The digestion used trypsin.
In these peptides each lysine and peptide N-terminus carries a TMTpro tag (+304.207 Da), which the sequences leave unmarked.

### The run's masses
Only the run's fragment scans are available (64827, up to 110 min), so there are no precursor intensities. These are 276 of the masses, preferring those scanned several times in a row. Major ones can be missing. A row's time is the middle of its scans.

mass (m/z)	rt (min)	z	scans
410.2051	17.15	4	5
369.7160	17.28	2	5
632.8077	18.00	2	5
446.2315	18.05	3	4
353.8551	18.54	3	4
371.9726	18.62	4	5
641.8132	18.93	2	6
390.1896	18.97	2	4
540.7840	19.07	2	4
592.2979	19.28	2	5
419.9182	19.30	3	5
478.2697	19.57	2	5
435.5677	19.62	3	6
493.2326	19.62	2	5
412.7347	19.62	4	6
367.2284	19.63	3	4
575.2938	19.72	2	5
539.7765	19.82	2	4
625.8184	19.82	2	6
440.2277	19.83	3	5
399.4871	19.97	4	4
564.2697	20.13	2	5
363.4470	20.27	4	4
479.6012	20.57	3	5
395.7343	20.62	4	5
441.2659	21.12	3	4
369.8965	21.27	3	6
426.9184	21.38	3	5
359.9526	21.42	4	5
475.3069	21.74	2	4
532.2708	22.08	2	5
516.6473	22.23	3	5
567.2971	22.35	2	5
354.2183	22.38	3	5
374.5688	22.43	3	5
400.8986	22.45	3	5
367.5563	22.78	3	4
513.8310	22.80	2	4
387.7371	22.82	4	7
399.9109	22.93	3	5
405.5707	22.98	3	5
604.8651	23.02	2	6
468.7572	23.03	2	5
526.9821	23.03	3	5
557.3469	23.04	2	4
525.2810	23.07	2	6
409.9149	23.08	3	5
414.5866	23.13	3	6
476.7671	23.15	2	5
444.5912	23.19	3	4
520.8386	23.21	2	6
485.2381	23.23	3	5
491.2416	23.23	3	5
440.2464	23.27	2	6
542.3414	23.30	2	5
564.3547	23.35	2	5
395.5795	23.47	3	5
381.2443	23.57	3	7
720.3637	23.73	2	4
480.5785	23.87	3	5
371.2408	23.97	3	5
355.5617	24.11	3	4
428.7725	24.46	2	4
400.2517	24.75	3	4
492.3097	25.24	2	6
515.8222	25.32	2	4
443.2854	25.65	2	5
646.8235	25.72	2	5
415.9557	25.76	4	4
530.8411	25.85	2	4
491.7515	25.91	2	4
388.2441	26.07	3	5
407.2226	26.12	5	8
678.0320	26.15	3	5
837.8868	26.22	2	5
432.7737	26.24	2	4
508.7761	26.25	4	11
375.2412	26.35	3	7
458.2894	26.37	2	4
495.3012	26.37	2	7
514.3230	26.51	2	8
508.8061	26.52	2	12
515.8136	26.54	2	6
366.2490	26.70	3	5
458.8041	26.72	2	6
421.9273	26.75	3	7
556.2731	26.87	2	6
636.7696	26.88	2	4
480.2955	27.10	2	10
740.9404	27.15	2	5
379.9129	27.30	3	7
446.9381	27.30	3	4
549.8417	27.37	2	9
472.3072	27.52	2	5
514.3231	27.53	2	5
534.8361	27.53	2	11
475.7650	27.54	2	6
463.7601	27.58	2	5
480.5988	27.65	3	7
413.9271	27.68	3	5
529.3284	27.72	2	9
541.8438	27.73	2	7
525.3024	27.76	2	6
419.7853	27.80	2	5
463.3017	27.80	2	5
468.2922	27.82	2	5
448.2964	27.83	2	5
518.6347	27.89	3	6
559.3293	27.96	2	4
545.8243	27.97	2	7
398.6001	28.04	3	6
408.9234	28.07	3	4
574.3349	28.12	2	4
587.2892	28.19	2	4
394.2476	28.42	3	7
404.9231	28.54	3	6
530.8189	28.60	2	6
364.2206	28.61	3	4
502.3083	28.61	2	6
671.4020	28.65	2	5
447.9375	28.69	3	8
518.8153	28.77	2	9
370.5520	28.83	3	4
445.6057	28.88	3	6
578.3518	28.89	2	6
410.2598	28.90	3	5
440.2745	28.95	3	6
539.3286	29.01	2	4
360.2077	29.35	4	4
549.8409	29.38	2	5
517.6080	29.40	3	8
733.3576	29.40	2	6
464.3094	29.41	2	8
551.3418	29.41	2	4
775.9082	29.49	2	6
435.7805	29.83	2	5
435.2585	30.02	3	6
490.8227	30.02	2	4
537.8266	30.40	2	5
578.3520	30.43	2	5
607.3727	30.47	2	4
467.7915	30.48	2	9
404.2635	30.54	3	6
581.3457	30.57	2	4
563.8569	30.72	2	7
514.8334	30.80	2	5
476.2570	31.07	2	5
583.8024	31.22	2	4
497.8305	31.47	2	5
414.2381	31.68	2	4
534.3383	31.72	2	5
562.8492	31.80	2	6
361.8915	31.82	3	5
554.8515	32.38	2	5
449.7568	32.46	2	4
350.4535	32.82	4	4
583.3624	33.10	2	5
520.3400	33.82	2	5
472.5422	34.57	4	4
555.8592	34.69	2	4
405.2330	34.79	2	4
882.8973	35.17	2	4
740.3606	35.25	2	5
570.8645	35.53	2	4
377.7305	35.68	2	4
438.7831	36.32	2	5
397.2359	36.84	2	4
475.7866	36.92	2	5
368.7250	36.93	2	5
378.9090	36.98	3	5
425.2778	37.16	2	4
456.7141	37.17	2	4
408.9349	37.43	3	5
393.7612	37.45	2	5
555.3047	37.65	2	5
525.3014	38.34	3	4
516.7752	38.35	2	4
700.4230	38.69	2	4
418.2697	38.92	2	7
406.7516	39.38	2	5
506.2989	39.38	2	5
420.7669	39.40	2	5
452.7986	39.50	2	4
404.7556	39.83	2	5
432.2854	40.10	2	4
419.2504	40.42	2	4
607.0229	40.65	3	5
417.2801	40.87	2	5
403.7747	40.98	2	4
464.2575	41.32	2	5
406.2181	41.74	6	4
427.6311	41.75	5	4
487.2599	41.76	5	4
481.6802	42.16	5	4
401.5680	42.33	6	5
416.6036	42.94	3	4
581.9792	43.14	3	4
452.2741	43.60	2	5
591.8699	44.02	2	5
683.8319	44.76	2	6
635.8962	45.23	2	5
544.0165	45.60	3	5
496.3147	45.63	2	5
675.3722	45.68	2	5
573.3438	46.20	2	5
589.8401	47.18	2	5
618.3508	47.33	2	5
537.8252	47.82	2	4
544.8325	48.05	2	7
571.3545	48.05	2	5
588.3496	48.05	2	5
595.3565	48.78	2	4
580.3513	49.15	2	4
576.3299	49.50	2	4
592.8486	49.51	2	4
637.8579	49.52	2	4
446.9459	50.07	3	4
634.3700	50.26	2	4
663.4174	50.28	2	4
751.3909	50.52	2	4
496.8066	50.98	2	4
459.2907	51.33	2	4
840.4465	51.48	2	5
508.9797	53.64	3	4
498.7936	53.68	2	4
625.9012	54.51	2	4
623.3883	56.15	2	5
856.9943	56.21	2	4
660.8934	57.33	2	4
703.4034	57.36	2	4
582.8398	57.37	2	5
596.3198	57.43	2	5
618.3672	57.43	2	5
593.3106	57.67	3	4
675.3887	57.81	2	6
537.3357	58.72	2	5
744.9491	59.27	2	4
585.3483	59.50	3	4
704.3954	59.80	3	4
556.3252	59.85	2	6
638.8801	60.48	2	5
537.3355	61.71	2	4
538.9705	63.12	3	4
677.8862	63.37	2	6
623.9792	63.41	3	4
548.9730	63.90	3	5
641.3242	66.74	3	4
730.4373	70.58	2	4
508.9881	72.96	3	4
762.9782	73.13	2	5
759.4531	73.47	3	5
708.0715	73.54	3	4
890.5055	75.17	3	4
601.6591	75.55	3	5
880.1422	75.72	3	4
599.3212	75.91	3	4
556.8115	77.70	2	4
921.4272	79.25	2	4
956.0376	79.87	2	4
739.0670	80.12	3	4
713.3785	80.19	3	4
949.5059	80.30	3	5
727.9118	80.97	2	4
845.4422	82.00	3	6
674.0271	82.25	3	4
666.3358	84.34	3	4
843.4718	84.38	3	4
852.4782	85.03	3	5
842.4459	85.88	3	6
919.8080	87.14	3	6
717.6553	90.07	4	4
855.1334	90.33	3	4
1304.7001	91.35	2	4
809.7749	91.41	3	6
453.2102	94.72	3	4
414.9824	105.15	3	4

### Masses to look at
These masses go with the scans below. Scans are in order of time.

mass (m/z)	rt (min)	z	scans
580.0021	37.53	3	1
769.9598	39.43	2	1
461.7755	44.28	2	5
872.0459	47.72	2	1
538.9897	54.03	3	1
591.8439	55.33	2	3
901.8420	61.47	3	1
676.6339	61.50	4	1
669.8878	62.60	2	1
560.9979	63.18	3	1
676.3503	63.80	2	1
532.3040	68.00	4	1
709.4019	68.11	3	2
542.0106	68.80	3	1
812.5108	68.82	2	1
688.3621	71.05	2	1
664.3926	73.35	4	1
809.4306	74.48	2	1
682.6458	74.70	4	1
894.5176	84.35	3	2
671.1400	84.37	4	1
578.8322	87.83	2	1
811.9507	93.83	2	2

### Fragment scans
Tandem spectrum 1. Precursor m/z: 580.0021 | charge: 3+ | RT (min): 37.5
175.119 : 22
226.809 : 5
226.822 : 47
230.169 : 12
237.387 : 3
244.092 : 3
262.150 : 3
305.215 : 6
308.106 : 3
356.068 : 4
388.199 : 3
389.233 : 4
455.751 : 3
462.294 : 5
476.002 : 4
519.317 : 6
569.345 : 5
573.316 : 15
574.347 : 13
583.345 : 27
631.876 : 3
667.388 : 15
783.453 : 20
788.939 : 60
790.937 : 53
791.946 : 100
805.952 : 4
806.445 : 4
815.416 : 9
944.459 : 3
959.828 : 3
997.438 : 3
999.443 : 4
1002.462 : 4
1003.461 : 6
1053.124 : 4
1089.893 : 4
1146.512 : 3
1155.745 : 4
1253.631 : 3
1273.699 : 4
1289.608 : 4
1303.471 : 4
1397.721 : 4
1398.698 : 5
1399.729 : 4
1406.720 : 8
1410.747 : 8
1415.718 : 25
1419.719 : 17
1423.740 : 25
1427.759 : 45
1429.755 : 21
Peak annotations: 175.119 y1, 573.316 y5, 815.416 y7, 944.459 y8, 462.294 b3++, 519.317 b4++, 583.345 b5++, 631.876 b6++, 667.388 b7++, 388.199 y3-NH3, 574.347 b5-H2O++, 305.215 whole tag
Match: GKENQPAMVR 99%

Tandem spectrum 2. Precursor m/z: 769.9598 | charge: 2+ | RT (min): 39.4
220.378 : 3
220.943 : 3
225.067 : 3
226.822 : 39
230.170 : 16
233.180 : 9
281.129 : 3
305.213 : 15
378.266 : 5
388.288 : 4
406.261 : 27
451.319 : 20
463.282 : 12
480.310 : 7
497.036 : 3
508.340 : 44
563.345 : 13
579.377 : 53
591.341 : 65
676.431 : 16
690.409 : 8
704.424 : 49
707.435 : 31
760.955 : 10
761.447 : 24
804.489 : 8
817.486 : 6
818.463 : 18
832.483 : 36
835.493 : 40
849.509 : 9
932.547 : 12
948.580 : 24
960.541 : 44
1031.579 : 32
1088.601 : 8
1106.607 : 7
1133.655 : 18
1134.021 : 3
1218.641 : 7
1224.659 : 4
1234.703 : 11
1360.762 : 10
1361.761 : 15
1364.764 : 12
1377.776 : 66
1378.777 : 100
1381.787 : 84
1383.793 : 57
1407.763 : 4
Peak annotations: 451.319 y1, 508.340 y2, 579.377 y3, 707.435 y4, 835.493 y5, 948.580 y6, 1133.655 y8, 406.261 b1, 463.282 b2, 591.341 b3, 704.424 b4, 832.483 b5, 960.541 b6, 1031.579 b7, 1088.601 b8, 690.409 y4-NH3, 818.463 y5-NH3, 378.266 a1, 563.345 a3, 676.431 a4, 804.489 a5, 932.547 a6, 760.955 parent-H2O++, 761.447 parent-NH3++, 305.213 whole tag
Match: TGQIQQAGK 99%

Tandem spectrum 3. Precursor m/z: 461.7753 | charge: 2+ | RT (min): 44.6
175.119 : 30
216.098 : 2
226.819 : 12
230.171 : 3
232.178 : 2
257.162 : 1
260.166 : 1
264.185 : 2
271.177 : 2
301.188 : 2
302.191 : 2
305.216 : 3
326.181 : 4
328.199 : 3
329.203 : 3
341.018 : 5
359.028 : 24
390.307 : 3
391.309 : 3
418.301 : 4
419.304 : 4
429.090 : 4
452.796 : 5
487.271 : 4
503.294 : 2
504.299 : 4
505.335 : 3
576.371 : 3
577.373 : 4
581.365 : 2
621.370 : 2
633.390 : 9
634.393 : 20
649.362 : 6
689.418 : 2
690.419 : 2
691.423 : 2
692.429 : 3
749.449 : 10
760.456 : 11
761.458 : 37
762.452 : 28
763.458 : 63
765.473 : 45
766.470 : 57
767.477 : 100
Peak annotations: -
Match: unassigned

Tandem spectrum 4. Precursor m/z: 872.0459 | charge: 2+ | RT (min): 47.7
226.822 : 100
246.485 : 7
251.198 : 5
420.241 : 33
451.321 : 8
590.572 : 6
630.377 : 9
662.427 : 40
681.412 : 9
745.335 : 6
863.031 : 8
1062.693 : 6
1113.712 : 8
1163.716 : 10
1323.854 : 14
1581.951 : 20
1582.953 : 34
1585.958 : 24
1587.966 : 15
Peak annotations: 451.321 y1, 681.412 y3, 1113.712 y4, 1323.854 y6, 662.427 y6++, 420.241 b1, 630.377 b3, 1062.693 b4, 1163.716 b5, 863.031 parent-H2O++
Match: DPIKTEK 99%

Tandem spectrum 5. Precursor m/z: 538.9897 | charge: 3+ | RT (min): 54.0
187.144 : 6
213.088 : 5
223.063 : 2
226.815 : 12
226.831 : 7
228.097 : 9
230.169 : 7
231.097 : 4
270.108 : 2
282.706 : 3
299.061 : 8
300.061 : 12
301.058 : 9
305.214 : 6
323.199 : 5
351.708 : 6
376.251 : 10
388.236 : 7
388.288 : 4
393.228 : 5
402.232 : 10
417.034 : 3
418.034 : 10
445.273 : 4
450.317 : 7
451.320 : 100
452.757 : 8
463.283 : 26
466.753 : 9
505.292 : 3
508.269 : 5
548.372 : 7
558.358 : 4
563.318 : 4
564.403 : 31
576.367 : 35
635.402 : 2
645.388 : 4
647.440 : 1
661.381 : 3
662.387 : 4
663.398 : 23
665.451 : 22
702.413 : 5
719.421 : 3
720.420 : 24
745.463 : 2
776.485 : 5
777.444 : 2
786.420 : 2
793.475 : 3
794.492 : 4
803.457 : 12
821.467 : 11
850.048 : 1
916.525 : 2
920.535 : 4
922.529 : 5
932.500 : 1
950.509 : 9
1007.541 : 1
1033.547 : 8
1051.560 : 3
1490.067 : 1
Peak annotations: 451.320 y1, 564.403 y2, 282.706 y2++, 665.451 y3, 794.492 y4, 376.251 b1, 463.283 b2, 576.367 b3, 663.398 b4, 720.420 b5, 821.467 b6, 950.509 b7, 1051.560 b8, 647.440 y3-H2O, 776.485 y4-H2O, 445.273 b2-H2O, 558.358 b3-H2O, 645.388 b4-H2O, 702.413 b5-H2O, 803.457 b6-H2O, 932.500 b7-H2O, 1033.547 b8-H2O, 548.372 a3, 635.402 a4, 793.475 a6, 213.088 int. TQ(+0.98)-H2O, 231.097 int. TQ(+0.98), 305.214 whole tag
Match: ASLSGTQ(+0.98)TIK 99%

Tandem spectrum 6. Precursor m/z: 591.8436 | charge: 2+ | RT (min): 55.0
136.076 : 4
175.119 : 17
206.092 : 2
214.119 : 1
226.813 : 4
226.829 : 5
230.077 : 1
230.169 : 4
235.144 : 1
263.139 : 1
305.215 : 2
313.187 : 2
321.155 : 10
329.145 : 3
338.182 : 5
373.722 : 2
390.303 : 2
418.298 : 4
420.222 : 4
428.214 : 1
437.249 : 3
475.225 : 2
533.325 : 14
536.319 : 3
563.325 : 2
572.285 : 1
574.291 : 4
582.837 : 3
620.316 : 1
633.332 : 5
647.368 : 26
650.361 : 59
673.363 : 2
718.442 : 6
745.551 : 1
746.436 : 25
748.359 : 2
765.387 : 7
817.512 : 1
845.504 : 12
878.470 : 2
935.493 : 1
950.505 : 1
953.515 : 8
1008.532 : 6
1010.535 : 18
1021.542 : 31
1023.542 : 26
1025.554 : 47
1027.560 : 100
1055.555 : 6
Peak annotations: 175.119 y1, 338.182 y2, 437.249 y3, 536.319 y4, 650.361 y5, 765.387 y6, 418.298 b1, 533.325 b2, 647.368 b3, 746.436 b4, 845.504 b5, 321.155 y2-NH3, 420.222 y3-NH3, 633.332 y5-NH3, 748.359 y6-NH3, 390.303 a1, 718.442 a4, 817.512 a5, 582.837 parent-H2O++, 214.119 int. NV, 230.077 int. DN, 235.144 int. VY-CO, 263.139 int. VY, 313.187 int. NVV, 329.145 int. DNV, 428.214 int. DNVV, 136.076 imm. Y, 305.215 whole tag
Match: LDNVVYR 99%

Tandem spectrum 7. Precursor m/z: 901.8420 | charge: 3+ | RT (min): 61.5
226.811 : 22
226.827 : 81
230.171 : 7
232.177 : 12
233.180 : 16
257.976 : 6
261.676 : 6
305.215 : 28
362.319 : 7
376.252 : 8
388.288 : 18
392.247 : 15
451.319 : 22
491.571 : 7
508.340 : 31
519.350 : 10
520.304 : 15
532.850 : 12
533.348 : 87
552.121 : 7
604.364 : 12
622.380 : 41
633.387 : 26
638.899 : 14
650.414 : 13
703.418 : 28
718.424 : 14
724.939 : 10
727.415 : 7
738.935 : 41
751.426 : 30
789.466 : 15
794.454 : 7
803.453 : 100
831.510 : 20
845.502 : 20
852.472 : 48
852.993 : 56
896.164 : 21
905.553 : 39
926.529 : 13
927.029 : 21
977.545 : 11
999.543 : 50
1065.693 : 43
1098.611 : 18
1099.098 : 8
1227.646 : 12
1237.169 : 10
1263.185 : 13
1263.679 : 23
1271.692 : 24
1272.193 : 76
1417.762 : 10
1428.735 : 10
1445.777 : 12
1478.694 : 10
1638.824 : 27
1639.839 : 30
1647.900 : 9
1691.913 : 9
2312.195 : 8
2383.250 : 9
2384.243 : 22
Peak annotations: 451.319 y1, 508.340 y2, 622.380 y3, 751.426 y4, 852.472 y5, 999.543 y6, 1098.611 y7, 1227.646 y8, 1638.824 y12, 392.247 b1, 520.304 b2, 633.387 b3, 1065.693 b4, 533.348 b4++, 638.899 b6++, 703.418 b7++, 738.935 b8++, 803.453 b9++, 852.993 b10++, 926.529 b11++, 794.454 b9-H2O++, 896.164 parent-NH3+++, 305.215 whole tag, 927.029 b11++ M+1, 1639.839 y12 M+1
Match: SQLKPNEAEVFTENGK 99%

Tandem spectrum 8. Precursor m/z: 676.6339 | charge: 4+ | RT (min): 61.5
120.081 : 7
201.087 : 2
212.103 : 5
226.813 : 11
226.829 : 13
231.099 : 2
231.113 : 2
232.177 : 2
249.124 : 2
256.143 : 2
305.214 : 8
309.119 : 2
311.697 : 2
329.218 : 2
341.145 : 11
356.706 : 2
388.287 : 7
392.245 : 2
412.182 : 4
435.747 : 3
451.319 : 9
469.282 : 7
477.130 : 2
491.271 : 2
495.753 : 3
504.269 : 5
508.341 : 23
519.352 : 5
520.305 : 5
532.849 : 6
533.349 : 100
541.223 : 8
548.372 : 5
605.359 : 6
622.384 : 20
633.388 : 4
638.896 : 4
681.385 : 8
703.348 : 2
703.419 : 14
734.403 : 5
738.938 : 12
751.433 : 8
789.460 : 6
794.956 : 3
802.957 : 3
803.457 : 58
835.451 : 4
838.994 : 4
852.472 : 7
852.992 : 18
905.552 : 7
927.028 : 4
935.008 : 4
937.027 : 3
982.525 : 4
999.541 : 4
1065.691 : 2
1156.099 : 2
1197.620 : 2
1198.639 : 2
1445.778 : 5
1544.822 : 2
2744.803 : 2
Same neutral mass as scan 7, in a different charge state and at about the same time. Shared peaks include that scan's b9++, b10++, y1, y2, y3, y4, y5 and y6.
Peak annotations: 451.319 y1, 508.341 y2, 622.384 y3, 311.697 y3++, 751.433 y4, 852.472 y5, 999.541 y6, 392.245 b1, 520.305 b2, 633.388 b3, 1065.691 b4, 533.349 b4++, 638.896 b6++, 703.419 b7++, 738.938 b8++, 803.457 b9++, 852.992 b10++, 605.359 y3-NH3, 734.403 y4-NH3, 835.451 y5-NH3, 491.271 y6-H2O++, 201.087 int. EA, 212.103 int. PN, 231.099 int. TE, 231.113 int. FT-H2O, 249.124 int. FT, 341.145 int. PNE, 412.182 int. PNEA, 541.223 int. PNEAE, 120.081 imm. F, 305.214 whole tag
Match: SQLKPNEAEVFTENGK 99%

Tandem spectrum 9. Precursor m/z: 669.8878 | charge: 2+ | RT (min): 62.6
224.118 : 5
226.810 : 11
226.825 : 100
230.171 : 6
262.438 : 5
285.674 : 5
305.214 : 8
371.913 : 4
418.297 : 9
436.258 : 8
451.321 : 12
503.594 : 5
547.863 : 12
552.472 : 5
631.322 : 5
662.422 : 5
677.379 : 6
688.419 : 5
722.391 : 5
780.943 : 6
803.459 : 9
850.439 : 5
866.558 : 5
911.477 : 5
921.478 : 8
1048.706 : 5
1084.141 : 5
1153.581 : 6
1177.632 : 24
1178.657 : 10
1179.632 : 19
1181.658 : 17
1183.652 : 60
Peak annotations: 722.391 y6, 850.439 y7, 921.478 y8, 418.297 b1, 803.459 b5, 305.214 whole tag
Match: LAQGEFLTR 80%

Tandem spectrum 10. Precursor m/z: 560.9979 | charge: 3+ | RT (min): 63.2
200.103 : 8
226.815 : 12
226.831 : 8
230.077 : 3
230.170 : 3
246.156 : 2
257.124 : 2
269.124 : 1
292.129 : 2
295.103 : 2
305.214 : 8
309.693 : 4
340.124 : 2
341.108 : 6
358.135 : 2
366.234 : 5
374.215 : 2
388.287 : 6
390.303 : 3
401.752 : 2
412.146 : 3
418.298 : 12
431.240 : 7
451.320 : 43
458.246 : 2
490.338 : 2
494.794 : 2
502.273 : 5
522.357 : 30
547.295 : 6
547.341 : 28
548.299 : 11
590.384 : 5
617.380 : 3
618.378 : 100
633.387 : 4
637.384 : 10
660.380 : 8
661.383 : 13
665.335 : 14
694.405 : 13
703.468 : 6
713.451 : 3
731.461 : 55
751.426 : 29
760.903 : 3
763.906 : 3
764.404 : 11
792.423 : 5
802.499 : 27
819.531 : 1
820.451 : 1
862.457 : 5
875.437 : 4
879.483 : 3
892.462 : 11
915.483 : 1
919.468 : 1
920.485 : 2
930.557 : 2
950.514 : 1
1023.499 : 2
Peak annotations: 451.320 y1, 522.357 y2, 637.384 y3, 694.405 y4, 751.426 y5, 879.483 y6, 950.514 y7, 418.298 b1, 547.341 b2, 618.378 b3, 731.461 b4, 802.499 b5, 930.557 b6, 862.457 y6-NH3, 431.240 y6-H2O++, 713.451 b4-H2O, 390.303 a1, 590.384 a3, 703.468 a4, 200.103 int. AQ, 230.077 int. GGD, 257.124 int. AQG, 358.135 int. QGGD, 305.214 whole tag
Match: LEALAQGGDAK 99%

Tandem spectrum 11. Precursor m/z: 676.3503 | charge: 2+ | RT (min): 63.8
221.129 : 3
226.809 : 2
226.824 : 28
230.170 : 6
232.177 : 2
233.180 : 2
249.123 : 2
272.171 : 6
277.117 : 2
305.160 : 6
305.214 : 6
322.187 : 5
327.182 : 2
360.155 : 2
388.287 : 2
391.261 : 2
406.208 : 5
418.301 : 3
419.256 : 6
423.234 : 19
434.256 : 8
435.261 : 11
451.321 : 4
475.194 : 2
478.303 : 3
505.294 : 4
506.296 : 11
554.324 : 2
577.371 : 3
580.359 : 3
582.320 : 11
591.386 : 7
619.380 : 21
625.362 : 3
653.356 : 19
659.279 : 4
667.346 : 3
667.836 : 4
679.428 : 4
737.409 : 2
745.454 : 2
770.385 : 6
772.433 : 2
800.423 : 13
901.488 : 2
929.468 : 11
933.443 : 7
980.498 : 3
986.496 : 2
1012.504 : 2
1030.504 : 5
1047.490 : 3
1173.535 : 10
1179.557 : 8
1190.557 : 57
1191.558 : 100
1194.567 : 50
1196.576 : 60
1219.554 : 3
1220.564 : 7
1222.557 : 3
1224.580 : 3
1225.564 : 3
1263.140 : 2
Peak annotations: 322.187 y2, 423.234 y3, 770.385 y6, 933.443 y7, 419.256 b1, 582.320 b2, 653.356 b3, 800.423 b4, 929.468 b5, 305.160 y2-NH3, 406.208 y3-NH3, 1012.504 b6-H2O, 391.261 a1, 554.324 a2, 625.362 a3, 772.433 a4, 667.346 parent-H2O++, 667.836 parent-NH3++, 305.214 whole tag
Match: NYAFETFR 99%

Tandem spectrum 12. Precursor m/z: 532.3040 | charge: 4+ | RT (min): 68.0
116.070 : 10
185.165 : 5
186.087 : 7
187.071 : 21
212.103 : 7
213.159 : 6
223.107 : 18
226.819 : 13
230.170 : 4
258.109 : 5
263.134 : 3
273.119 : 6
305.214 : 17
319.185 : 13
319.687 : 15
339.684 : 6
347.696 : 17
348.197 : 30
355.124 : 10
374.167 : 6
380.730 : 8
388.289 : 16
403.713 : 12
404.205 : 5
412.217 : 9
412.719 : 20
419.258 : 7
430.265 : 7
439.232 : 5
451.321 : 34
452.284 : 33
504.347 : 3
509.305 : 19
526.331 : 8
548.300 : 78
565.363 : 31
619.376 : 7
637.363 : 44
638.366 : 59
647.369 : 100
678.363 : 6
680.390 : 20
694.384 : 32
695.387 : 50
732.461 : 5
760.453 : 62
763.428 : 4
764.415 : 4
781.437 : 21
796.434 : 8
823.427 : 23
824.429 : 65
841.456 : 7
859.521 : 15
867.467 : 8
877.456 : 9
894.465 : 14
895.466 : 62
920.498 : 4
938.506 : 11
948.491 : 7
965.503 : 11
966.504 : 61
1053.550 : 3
Peak annotations: 451.321 y1, 565.363 y2, 680.390 y3, 781.437 y4, 1053.550 y7, 548.300 b3, 647.369 b4, 760.453 b5, 859.521 b6, 763.428 y4-H2O, 764.415 y4-NH3, 619.376 a4, 732.461 a5, 273.119 int. SGQ, 374.167 int. TSGQ, 305.214 whole tag
Match: GADVLVLTSGQTDNK 99%

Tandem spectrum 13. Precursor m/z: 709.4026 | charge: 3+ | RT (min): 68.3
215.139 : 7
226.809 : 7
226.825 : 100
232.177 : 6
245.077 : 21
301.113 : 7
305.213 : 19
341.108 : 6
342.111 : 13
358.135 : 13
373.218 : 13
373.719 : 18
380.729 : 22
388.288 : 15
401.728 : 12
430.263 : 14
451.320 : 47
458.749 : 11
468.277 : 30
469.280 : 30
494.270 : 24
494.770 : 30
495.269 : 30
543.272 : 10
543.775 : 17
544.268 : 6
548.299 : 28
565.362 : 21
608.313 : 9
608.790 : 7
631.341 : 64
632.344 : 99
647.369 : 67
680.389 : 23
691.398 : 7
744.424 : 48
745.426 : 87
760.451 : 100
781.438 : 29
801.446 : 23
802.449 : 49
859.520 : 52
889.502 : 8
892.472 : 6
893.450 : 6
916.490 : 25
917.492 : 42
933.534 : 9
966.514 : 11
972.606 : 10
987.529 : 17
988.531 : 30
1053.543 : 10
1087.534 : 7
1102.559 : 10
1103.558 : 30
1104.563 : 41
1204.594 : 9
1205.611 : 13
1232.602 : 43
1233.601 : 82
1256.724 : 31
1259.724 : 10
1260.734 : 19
The same neutral mass as scan 12, at another charge and at about the same time. The peaks in common include that scan's b4, b5, b6, y1, y2, y3, y4 and y7.
Peak annotations: 451.320 y1, 565.362 y2, 680.389 y3, 781.438 y4, 966.514 y6, 1053.543 y7, 548.299 b3, 647.369 b4, 760.451 b5, 859.520 b6, 972.606 b7, 892.472 y5-NH3, 305.213 whole tag
Match: GADVLVLTSGQTDNK 99%

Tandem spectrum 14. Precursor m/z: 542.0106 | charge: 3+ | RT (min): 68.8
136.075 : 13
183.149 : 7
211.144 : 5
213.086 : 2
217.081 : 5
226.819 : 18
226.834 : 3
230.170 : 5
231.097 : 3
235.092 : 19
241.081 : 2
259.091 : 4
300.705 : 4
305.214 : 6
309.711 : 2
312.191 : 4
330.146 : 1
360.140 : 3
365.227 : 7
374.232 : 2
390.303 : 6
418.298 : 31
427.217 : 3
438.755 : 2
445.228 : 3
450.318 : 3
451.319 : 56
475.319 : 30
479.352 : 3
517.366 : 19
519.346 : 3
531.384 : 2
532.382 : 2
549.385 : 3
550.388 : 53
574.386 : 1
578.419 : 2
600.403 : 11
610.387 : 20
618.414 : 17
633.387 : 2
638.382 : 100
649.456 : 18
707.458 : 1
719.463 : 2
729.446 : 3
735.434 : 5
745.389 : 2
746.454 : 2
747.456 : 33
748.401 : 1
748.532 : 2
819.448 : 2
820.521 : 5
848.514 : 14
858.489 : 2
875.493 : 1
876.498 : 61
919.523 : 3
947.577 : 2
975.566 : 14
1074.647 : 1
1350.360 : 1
Peak annotations: 451.319 y1, 550.388 y2, 649.456 y3, 418.298 b1, 517.366 b2, 618.414 b3, 747.456 b4, 876.498 b5, 975.566 b6, 600.403 b3-H2O, 729.446 b4-H2O, 858.489 b5-H2O, 390.303 a1, 719.463 a4, 947.577 a6, 213.086 int. TE-H2O, 231.097 int. TE, 241.081 int. EE-H2O, 259.091 int. EE, 360.140 int. TEE, 305.214 whole tag
Match: IVTEEVVVK 99%

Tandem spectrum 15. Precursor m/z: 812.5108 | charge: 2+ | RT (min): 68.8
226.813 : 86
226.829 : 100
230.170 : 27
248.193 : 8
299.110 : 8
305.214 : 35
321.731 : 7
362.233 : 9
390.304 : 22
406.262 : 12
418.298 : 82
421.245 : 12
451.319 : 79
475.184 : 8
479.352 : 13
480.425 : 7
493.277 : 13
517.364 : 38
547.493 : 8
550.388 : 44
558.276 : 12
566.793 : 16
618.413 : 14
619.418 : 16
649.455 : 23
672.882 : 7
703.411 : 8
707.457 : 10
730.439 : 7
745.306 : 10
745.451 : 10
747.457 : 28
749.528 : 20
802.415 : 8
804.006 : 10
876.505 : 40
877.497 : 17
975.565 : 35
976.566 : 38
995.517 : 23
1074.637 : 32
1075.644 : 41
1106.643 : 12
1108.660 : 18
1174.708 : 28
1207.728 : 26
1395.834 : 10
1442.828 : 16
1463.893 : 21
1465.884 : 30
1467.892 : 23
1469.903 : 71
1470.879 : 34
Same neutral mass as scan 14, at another charge and at about the same time. The peaks in common include scan 14's b2, b3, b4, b5, b6, y1, y2 and y3.
Peak annotations: 451.319 y1, 550.388 y2, 649.455 y3, 418.298 b1, 517.364 b2, 618.413 b3, 747.457 b4, 876.505 b5, 975.565 b6, 1074.637 b7, 390.304 a1, 305.214 whole tag, 976.566 b6 M+1, 1075.644 b7 M+1
Match: IVTEEVVVK 99%

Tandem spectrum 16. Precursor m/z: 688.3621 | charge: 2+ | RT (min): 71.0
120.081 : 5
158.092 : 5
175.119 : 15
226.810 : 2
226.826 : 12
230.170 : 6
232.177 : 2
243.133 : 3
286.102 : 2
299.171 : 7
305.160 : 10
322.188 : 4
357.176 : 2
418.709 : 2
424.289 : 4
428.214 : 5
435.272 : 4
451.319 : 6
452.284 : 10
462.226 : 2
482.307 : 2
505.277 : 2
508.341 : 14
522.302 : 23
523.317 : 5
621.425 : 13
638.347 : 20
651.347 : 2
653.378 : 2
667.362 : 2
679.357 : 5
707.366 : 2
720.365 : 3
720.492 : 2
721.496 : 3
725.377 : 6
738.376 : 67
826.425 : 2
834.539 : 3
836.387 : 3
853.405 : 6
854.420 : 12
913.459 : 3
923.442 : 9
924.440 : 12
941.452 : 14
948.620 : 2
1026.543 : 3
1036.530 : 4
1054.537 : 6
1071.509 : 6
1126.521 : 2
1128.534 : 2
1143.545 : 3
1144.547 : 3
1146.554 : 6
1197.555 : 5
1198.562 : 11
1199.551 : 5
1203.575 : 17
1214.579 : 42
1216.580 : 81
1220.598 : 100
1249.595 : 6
Peak annotations: 175.119 y1, 322.188 y2, 435.272 y3, 522.302 y4, 651.347 y5, 738.376 y6, 853.405 y7, 924.440 y8, 452.284 b1, 523.317 b2, 638.347 b3, 725.377 b4, 854.420 b5, 941.452 b6, 1054.537 b7, 158.092 y1-NH3, 305.160 y2-NH3, 505.277 y4-NH3, 720.365 y6-H2O, 707.366 b4-H2O, 923.442 b6-H2O, 1036.530 b7-H2O, 424.289 a1, 826.425 a5, 913.459 a6, 1026.543 a7, 679.357 parent-H2O++, 120.081 imm. F
Match: FADSESLFR 99%

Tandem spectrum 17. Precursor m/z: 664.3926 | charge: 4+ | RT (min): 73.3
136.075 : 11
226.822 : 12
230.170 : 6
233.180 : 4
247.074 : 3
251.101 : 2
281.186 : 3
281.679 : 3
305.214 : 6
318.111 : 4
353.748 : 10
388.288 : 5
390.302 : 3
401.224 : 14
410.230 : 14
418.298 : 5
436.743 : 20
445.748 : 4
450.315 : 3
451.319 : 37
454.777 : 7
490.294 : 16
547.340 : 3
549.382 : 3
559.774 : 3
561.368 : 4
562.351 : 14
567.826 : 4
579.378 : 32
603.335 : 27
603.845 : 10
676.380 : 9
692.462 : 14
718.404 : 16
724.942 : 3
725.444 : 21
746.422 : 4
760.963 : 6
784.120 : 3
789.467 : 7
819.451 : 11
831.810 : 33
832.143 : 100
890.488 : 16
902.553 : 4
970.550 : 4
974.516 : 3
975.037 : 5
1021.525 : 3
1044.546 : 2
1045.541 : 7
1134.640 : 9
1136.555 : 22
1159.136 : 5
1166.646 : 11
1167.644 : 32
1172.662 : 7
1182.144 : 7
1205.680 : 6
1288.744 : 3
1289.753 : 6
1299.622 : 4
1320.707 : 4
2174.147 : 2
Peak annotations: 353.748 y3++, 454.777 y5++, 1134.640 y7, 567.826 y7++, 1205.680 y8, 1320.707 y9, 746.422 y14+++, 418.298 b1, 547.340 b2, 676.380 b3, 789.467 b4, 902.553 b5, 725.444 b7++, 760.963 b8++, 975.037 b12++, 390.302 a1, 305.214 whole tag
Match: LEEILKDAPESDKVR 99%
Looks chimeric with: GQIDTAMDYLQK (3+, m/z 664.36): 451.319 y1, 490.294 b2, 579.378 y2, 692.462 y3, 718.404 b4, 819.451 b5, 890.488 b6, 970.550 y5, 1021.525 b7, 1136.555 b8, 1299.622 b9

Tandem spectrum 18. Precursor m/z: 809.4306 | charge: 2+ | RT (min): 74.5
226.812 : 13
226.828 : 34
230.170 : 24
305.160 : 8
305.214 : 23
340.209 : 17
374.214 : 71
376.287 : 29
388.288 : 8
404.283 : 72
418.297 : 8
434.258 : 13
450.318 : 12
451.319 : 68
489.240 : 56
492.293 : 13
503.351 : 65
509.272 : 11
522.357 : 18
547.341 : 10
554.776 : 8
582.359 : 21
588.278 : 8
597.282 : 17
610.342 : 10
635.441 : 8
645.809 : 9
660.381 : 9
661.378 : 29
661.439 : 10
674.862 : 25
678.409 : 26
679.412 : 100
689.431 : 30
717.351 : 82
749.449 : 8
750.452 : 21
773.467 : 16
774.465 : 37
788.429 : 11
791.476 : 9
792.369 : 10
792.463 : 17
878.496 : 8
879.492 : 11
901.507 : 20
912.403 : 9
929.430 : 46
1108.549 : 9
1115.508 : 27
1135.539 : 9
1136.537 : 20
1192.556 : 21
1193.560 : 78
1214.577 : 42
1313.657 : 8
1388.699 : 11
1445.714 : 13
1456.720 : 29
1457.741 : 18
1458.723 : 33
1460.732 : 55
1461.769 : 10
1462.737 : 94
Peak annotations: 374.214 y3, 489.240 y4, 717.351 y6, 929.430 y8, 1115.508 y9, 1214.577 y10, 404.283 b1, 503.351 b2, 689.431 b3, 901.507 b5, 912.403 y8-NH3, 376.287 a1, 661.439 a3, 305.214 whole tag
Match: VVWPDLDDAQR 99%

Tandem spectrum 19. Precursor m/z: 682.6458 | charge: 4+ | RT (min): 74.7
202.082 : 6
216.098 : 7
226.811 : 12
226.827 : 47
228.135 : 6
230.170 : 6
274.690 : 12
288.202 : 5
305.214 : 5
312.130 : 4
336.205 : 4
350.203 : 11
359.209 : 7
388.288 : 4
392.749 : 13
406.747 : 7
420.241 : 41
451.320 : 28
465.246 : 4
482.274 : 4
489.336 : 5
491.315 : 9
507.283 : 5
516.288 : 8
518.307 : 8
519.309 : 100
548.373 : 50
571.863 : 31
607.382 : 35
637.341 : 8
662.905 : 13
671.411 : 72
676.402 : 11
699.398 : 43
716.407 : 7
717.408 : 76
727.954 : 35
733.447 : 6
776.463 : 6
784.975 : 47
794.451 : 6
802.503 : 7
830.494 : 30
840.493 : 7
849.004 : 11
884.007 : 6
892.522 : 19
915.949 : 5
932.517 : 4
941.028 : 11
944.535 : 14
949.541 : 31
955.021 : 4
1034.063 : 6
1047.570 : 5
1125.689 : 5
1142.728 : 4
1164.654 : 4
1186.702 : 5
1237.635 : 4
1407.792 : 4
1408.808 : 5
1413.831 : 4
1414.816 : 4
Peak annotations: 451.320 y1, 548.373 y2, 274.690 y2++, 1142.728 y7, 571.863 y7++, 607.382 y8++, 671.411 y9++, 727.954 y10++, 784.975 y11++, 849.004 y12++, 892.522 y13++, 949.541 y14++, 420.241 b1, 519.309 b2, 717.408 b4, 830.494 b5, 944.535 b6, 1034.063 b16++, 1125.689 y7-NH3, 662.905 y9-NH3++, 776.463 y11-NH3++, 840.493 y12-NH3++, 884.007 y13-NH3++, 941.028 y14-NH3++, 699.398 b4-H2O, 491.315 a2, 802.503 a5, 202.082 int. NS, 216.098 int. SQ, 228.135 int. IN, 482.274 int. PLRD, 305.214 whole tag
Match: DVPTINSQNIQAPLRDLPK 99%

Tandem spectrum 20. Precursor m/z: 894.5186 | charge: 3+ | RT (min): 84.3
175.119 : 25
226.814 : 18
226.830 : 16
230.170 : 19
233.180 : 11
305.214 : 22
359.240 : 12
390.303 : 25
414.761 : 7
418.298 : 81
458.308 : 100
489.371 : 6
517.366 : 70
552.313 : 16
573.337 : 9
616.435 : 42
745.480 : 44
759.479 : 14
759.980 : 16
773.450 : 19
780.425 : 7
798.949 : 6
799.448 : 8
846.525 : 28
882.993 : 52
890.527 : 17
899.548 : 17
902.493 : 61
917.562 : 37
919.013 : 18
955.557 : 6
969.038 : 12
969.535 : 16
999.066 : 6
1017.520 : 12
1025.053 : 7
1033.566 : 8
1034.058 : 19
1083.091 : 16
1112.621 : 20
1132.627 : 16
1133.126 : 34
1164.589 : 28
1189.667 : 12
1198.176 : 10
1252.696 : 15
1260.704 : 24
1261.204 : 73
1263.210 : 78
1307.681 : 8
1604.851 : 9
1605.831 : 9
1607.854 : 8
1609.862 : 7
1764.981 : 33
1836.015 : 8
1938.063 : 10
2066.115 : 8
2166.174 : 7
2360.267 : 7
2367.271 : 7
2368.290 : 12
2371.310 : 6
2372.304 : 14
Peak annotations: 175.119 y1, 359.240 y3, 458.308 y4, 573.337 y5, 773.450 y7, 902.493 y8, 1017.520 y9, 1164.589 y10, 798.949 y11++, 1764.981 y13, 882.993 y13++, 1836.015 y14, 969.038 y15++, 2066.115 y16, 1033.566 y16++, 1083.091 y17++, 1132.627 y18++, 418.298 b1, 517.366 b2, 616.435 b3, 745.480 b4, 846.525 b5, 917.562 b6, 759.479 b9++, 890.527 b11++, 1112.621 b15++, 1025.053 y16-NH3++, 899.548 b6-H2O, 390.303 a1, 489.371 a2, 305.214 whole tag, 759.980 b9++ M+1, 799.448 y11++ M+1, 969.535 y15++ M+1, 1133.126 y18++ M+1
Match: LVVETAPAKFDESIDVALR 99%

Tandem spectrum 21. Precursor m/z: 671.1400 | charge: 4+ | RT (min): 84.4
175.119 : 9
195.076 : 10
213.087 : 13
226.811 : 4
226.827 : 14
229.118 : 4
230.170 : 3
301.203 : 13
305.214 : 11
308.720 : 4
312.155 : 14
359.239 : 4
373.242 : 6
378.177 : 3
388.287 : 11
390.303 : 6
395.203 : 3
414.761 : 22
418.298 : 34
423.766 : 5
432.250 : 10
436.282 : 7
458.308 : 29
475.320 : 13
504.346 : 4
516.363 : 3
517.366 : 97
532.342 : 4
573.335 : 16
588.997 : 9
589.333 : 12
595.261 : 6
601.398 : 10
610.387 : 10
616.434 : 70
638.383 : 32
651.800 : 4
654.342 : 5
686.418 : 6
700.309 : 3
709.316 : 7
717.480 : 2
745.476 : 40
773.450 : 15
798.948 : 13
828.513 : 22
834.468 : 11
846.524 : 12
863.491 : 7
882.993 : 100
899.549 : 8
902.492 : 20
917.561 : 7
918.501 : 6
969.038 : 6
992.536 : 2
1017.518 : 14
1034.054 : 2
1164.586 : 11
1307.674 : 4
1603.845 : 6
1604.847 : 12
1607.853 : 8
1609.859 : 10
The same neutral mass as scan 20, in a different charge state and at about the same time. Recurring here: scan 20's y5, y7, y8, y9, y10, y11++, y13++ and y15++.
Peak annotations: 175.119 y1, 359.239 y3, 458.308 y4, 573.335 y5, 686.418 y6, 773.450 y7, 902.492 y8, 1017.518 y9, 1164.586 y10, 798.948 y11++, 834.468 y12++, 882.993 y13++, 588.997 y13+++, 969.038 y15++, 418.298 b1, 517.366 b2, 616.434 b3, 745.476 b4, 846.524 b5, 917.561 b6, 828.513 b5-H2O, 899.549 b6-H2O, 390.303 a1, 717.480 a4, 229.118 int. VE, 504.346 int. AK, 601.398 int. PAK, 863.491 int. PAKFD, 992.536 int. PAKFDE, 305.214 whole tag, 589.333 y13+++ M+1
Match: LVVETAPAKFDESIDVALR 99%

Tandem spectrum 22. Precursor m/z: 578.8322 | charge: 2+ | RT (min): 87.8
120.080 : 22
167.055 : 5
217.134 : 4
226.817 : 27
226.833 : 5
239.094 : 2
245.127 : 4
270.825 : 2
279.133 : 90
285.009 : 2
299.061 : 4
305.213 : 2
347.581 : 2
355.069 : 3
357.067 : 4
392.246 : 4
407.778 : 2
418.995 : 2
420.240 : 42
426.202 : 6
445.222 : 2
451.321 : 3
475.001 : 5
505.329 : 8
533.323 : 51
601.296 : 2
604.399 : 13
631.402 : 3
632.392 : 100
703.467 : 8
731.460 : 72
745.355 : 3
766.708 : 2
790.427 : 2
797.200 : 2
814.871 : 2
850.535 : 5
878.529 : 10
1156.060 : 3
Peak annotations: 279.133 y2, 426.202 y3, 420.240 b1, 533.323 b2, 632.392 b3, 731.460 b4, 878.529 b5, 392.246 a1, 505.329 a2, 604.399 a3, 703.467 a4, 850.535 a5, 217.134 int. FP-CO, 245.127 int. FP, 120.080 imm. F, 305.213 whole tag
Match: DIVVFPY 90%

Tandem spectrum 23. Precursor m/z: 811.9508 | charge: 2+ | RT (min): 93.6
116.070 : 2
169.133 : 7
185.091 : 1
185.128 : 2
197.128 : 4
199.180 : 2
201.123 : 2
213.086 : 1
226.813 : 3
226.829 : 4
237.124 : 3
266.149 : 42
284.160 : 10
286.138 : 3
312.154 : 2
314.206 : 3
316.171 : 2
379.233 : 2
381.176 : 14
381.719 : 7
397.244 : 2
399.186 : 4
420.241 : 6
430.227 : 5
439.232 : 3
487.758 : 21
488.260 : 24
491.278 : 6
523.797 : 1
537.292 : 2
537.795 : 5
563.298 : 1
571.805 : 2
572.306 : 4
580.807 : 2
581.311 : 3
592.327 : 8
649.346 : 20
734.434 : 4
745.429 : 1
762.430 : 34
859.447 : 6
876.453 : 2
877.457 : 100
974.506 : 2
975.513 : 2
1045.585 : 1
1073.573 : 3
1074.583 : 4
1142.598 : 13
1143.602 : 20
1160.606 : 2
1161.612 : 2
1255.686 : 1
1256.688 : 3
Peak annotations: 237.124 y2, 420.241 b1, 491.278 b2, 592.327 b3, 649.346 b4, 762.430 b5, 877.457 b6, 974.506 b7, 1073.573 b8, 1160.606 b9, 859.447 b6-H2O, 1142.598 b9-H2O, 1255.686 b10-H2O, 734.434 a5, 1045.585 a8, 169.133 int. PV-CO, 185.091 int. DP-CO, 185.128 int. IA, 197.128 int. PV, 201.123 int. SL, 213.086 int. DP, 266.149 int. PVS-H2O, 284.160 int. PVS, 286.138 int. GID, 312.154 int. DPV, 314.206 int. SLI, 397.244 int. PVSL, 399.186 int. DPVS, 975.513 b7 M+1, 1161.612 b9 M+1
Match: DATGIDPVSLIAF 99%

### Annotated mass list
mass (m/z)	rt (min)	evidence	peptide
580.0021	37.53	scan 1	GKENQPAMVR
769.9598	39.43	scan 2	TGQIQQAGK
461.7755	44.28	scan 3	no label
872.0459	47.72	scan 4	DPIKTEK
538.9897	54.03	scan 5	ASLSGTQ(+0.98)TIK
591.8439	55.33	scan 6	LDNVVYR
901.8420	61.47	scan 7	SQLKPNEAEVFTENGK
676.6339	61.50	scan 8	SQLKPNEAEVFTENGK
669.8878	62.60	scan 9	LAQGEFLTR (uncertain)
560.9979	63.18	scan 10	LEALAQGGDAK
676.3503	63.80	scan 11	NYAFETFR
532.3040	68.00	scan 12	GADVLVLTSGQTDNK
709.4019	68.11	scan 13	GADVLVLTSGQTDNK
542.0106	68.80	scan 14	IVTEEVVVK
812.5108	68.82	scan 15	IVTEEVVVK
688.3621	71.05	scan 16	FADSESLFR
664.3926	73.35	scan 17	LEEILKDAPESDKVR
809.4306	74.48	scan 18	VVWPDLDDAQR
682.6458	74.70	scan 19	DVPTINSQNIQAPLRDLPK
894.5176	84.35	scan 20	LVVETAPAKFDESIDVALR
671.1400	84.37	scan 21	LVVETAPAKFDESIDVALR
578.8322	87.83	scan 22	DIVVFPY
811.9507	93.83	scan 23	DATGIDPVSLIAF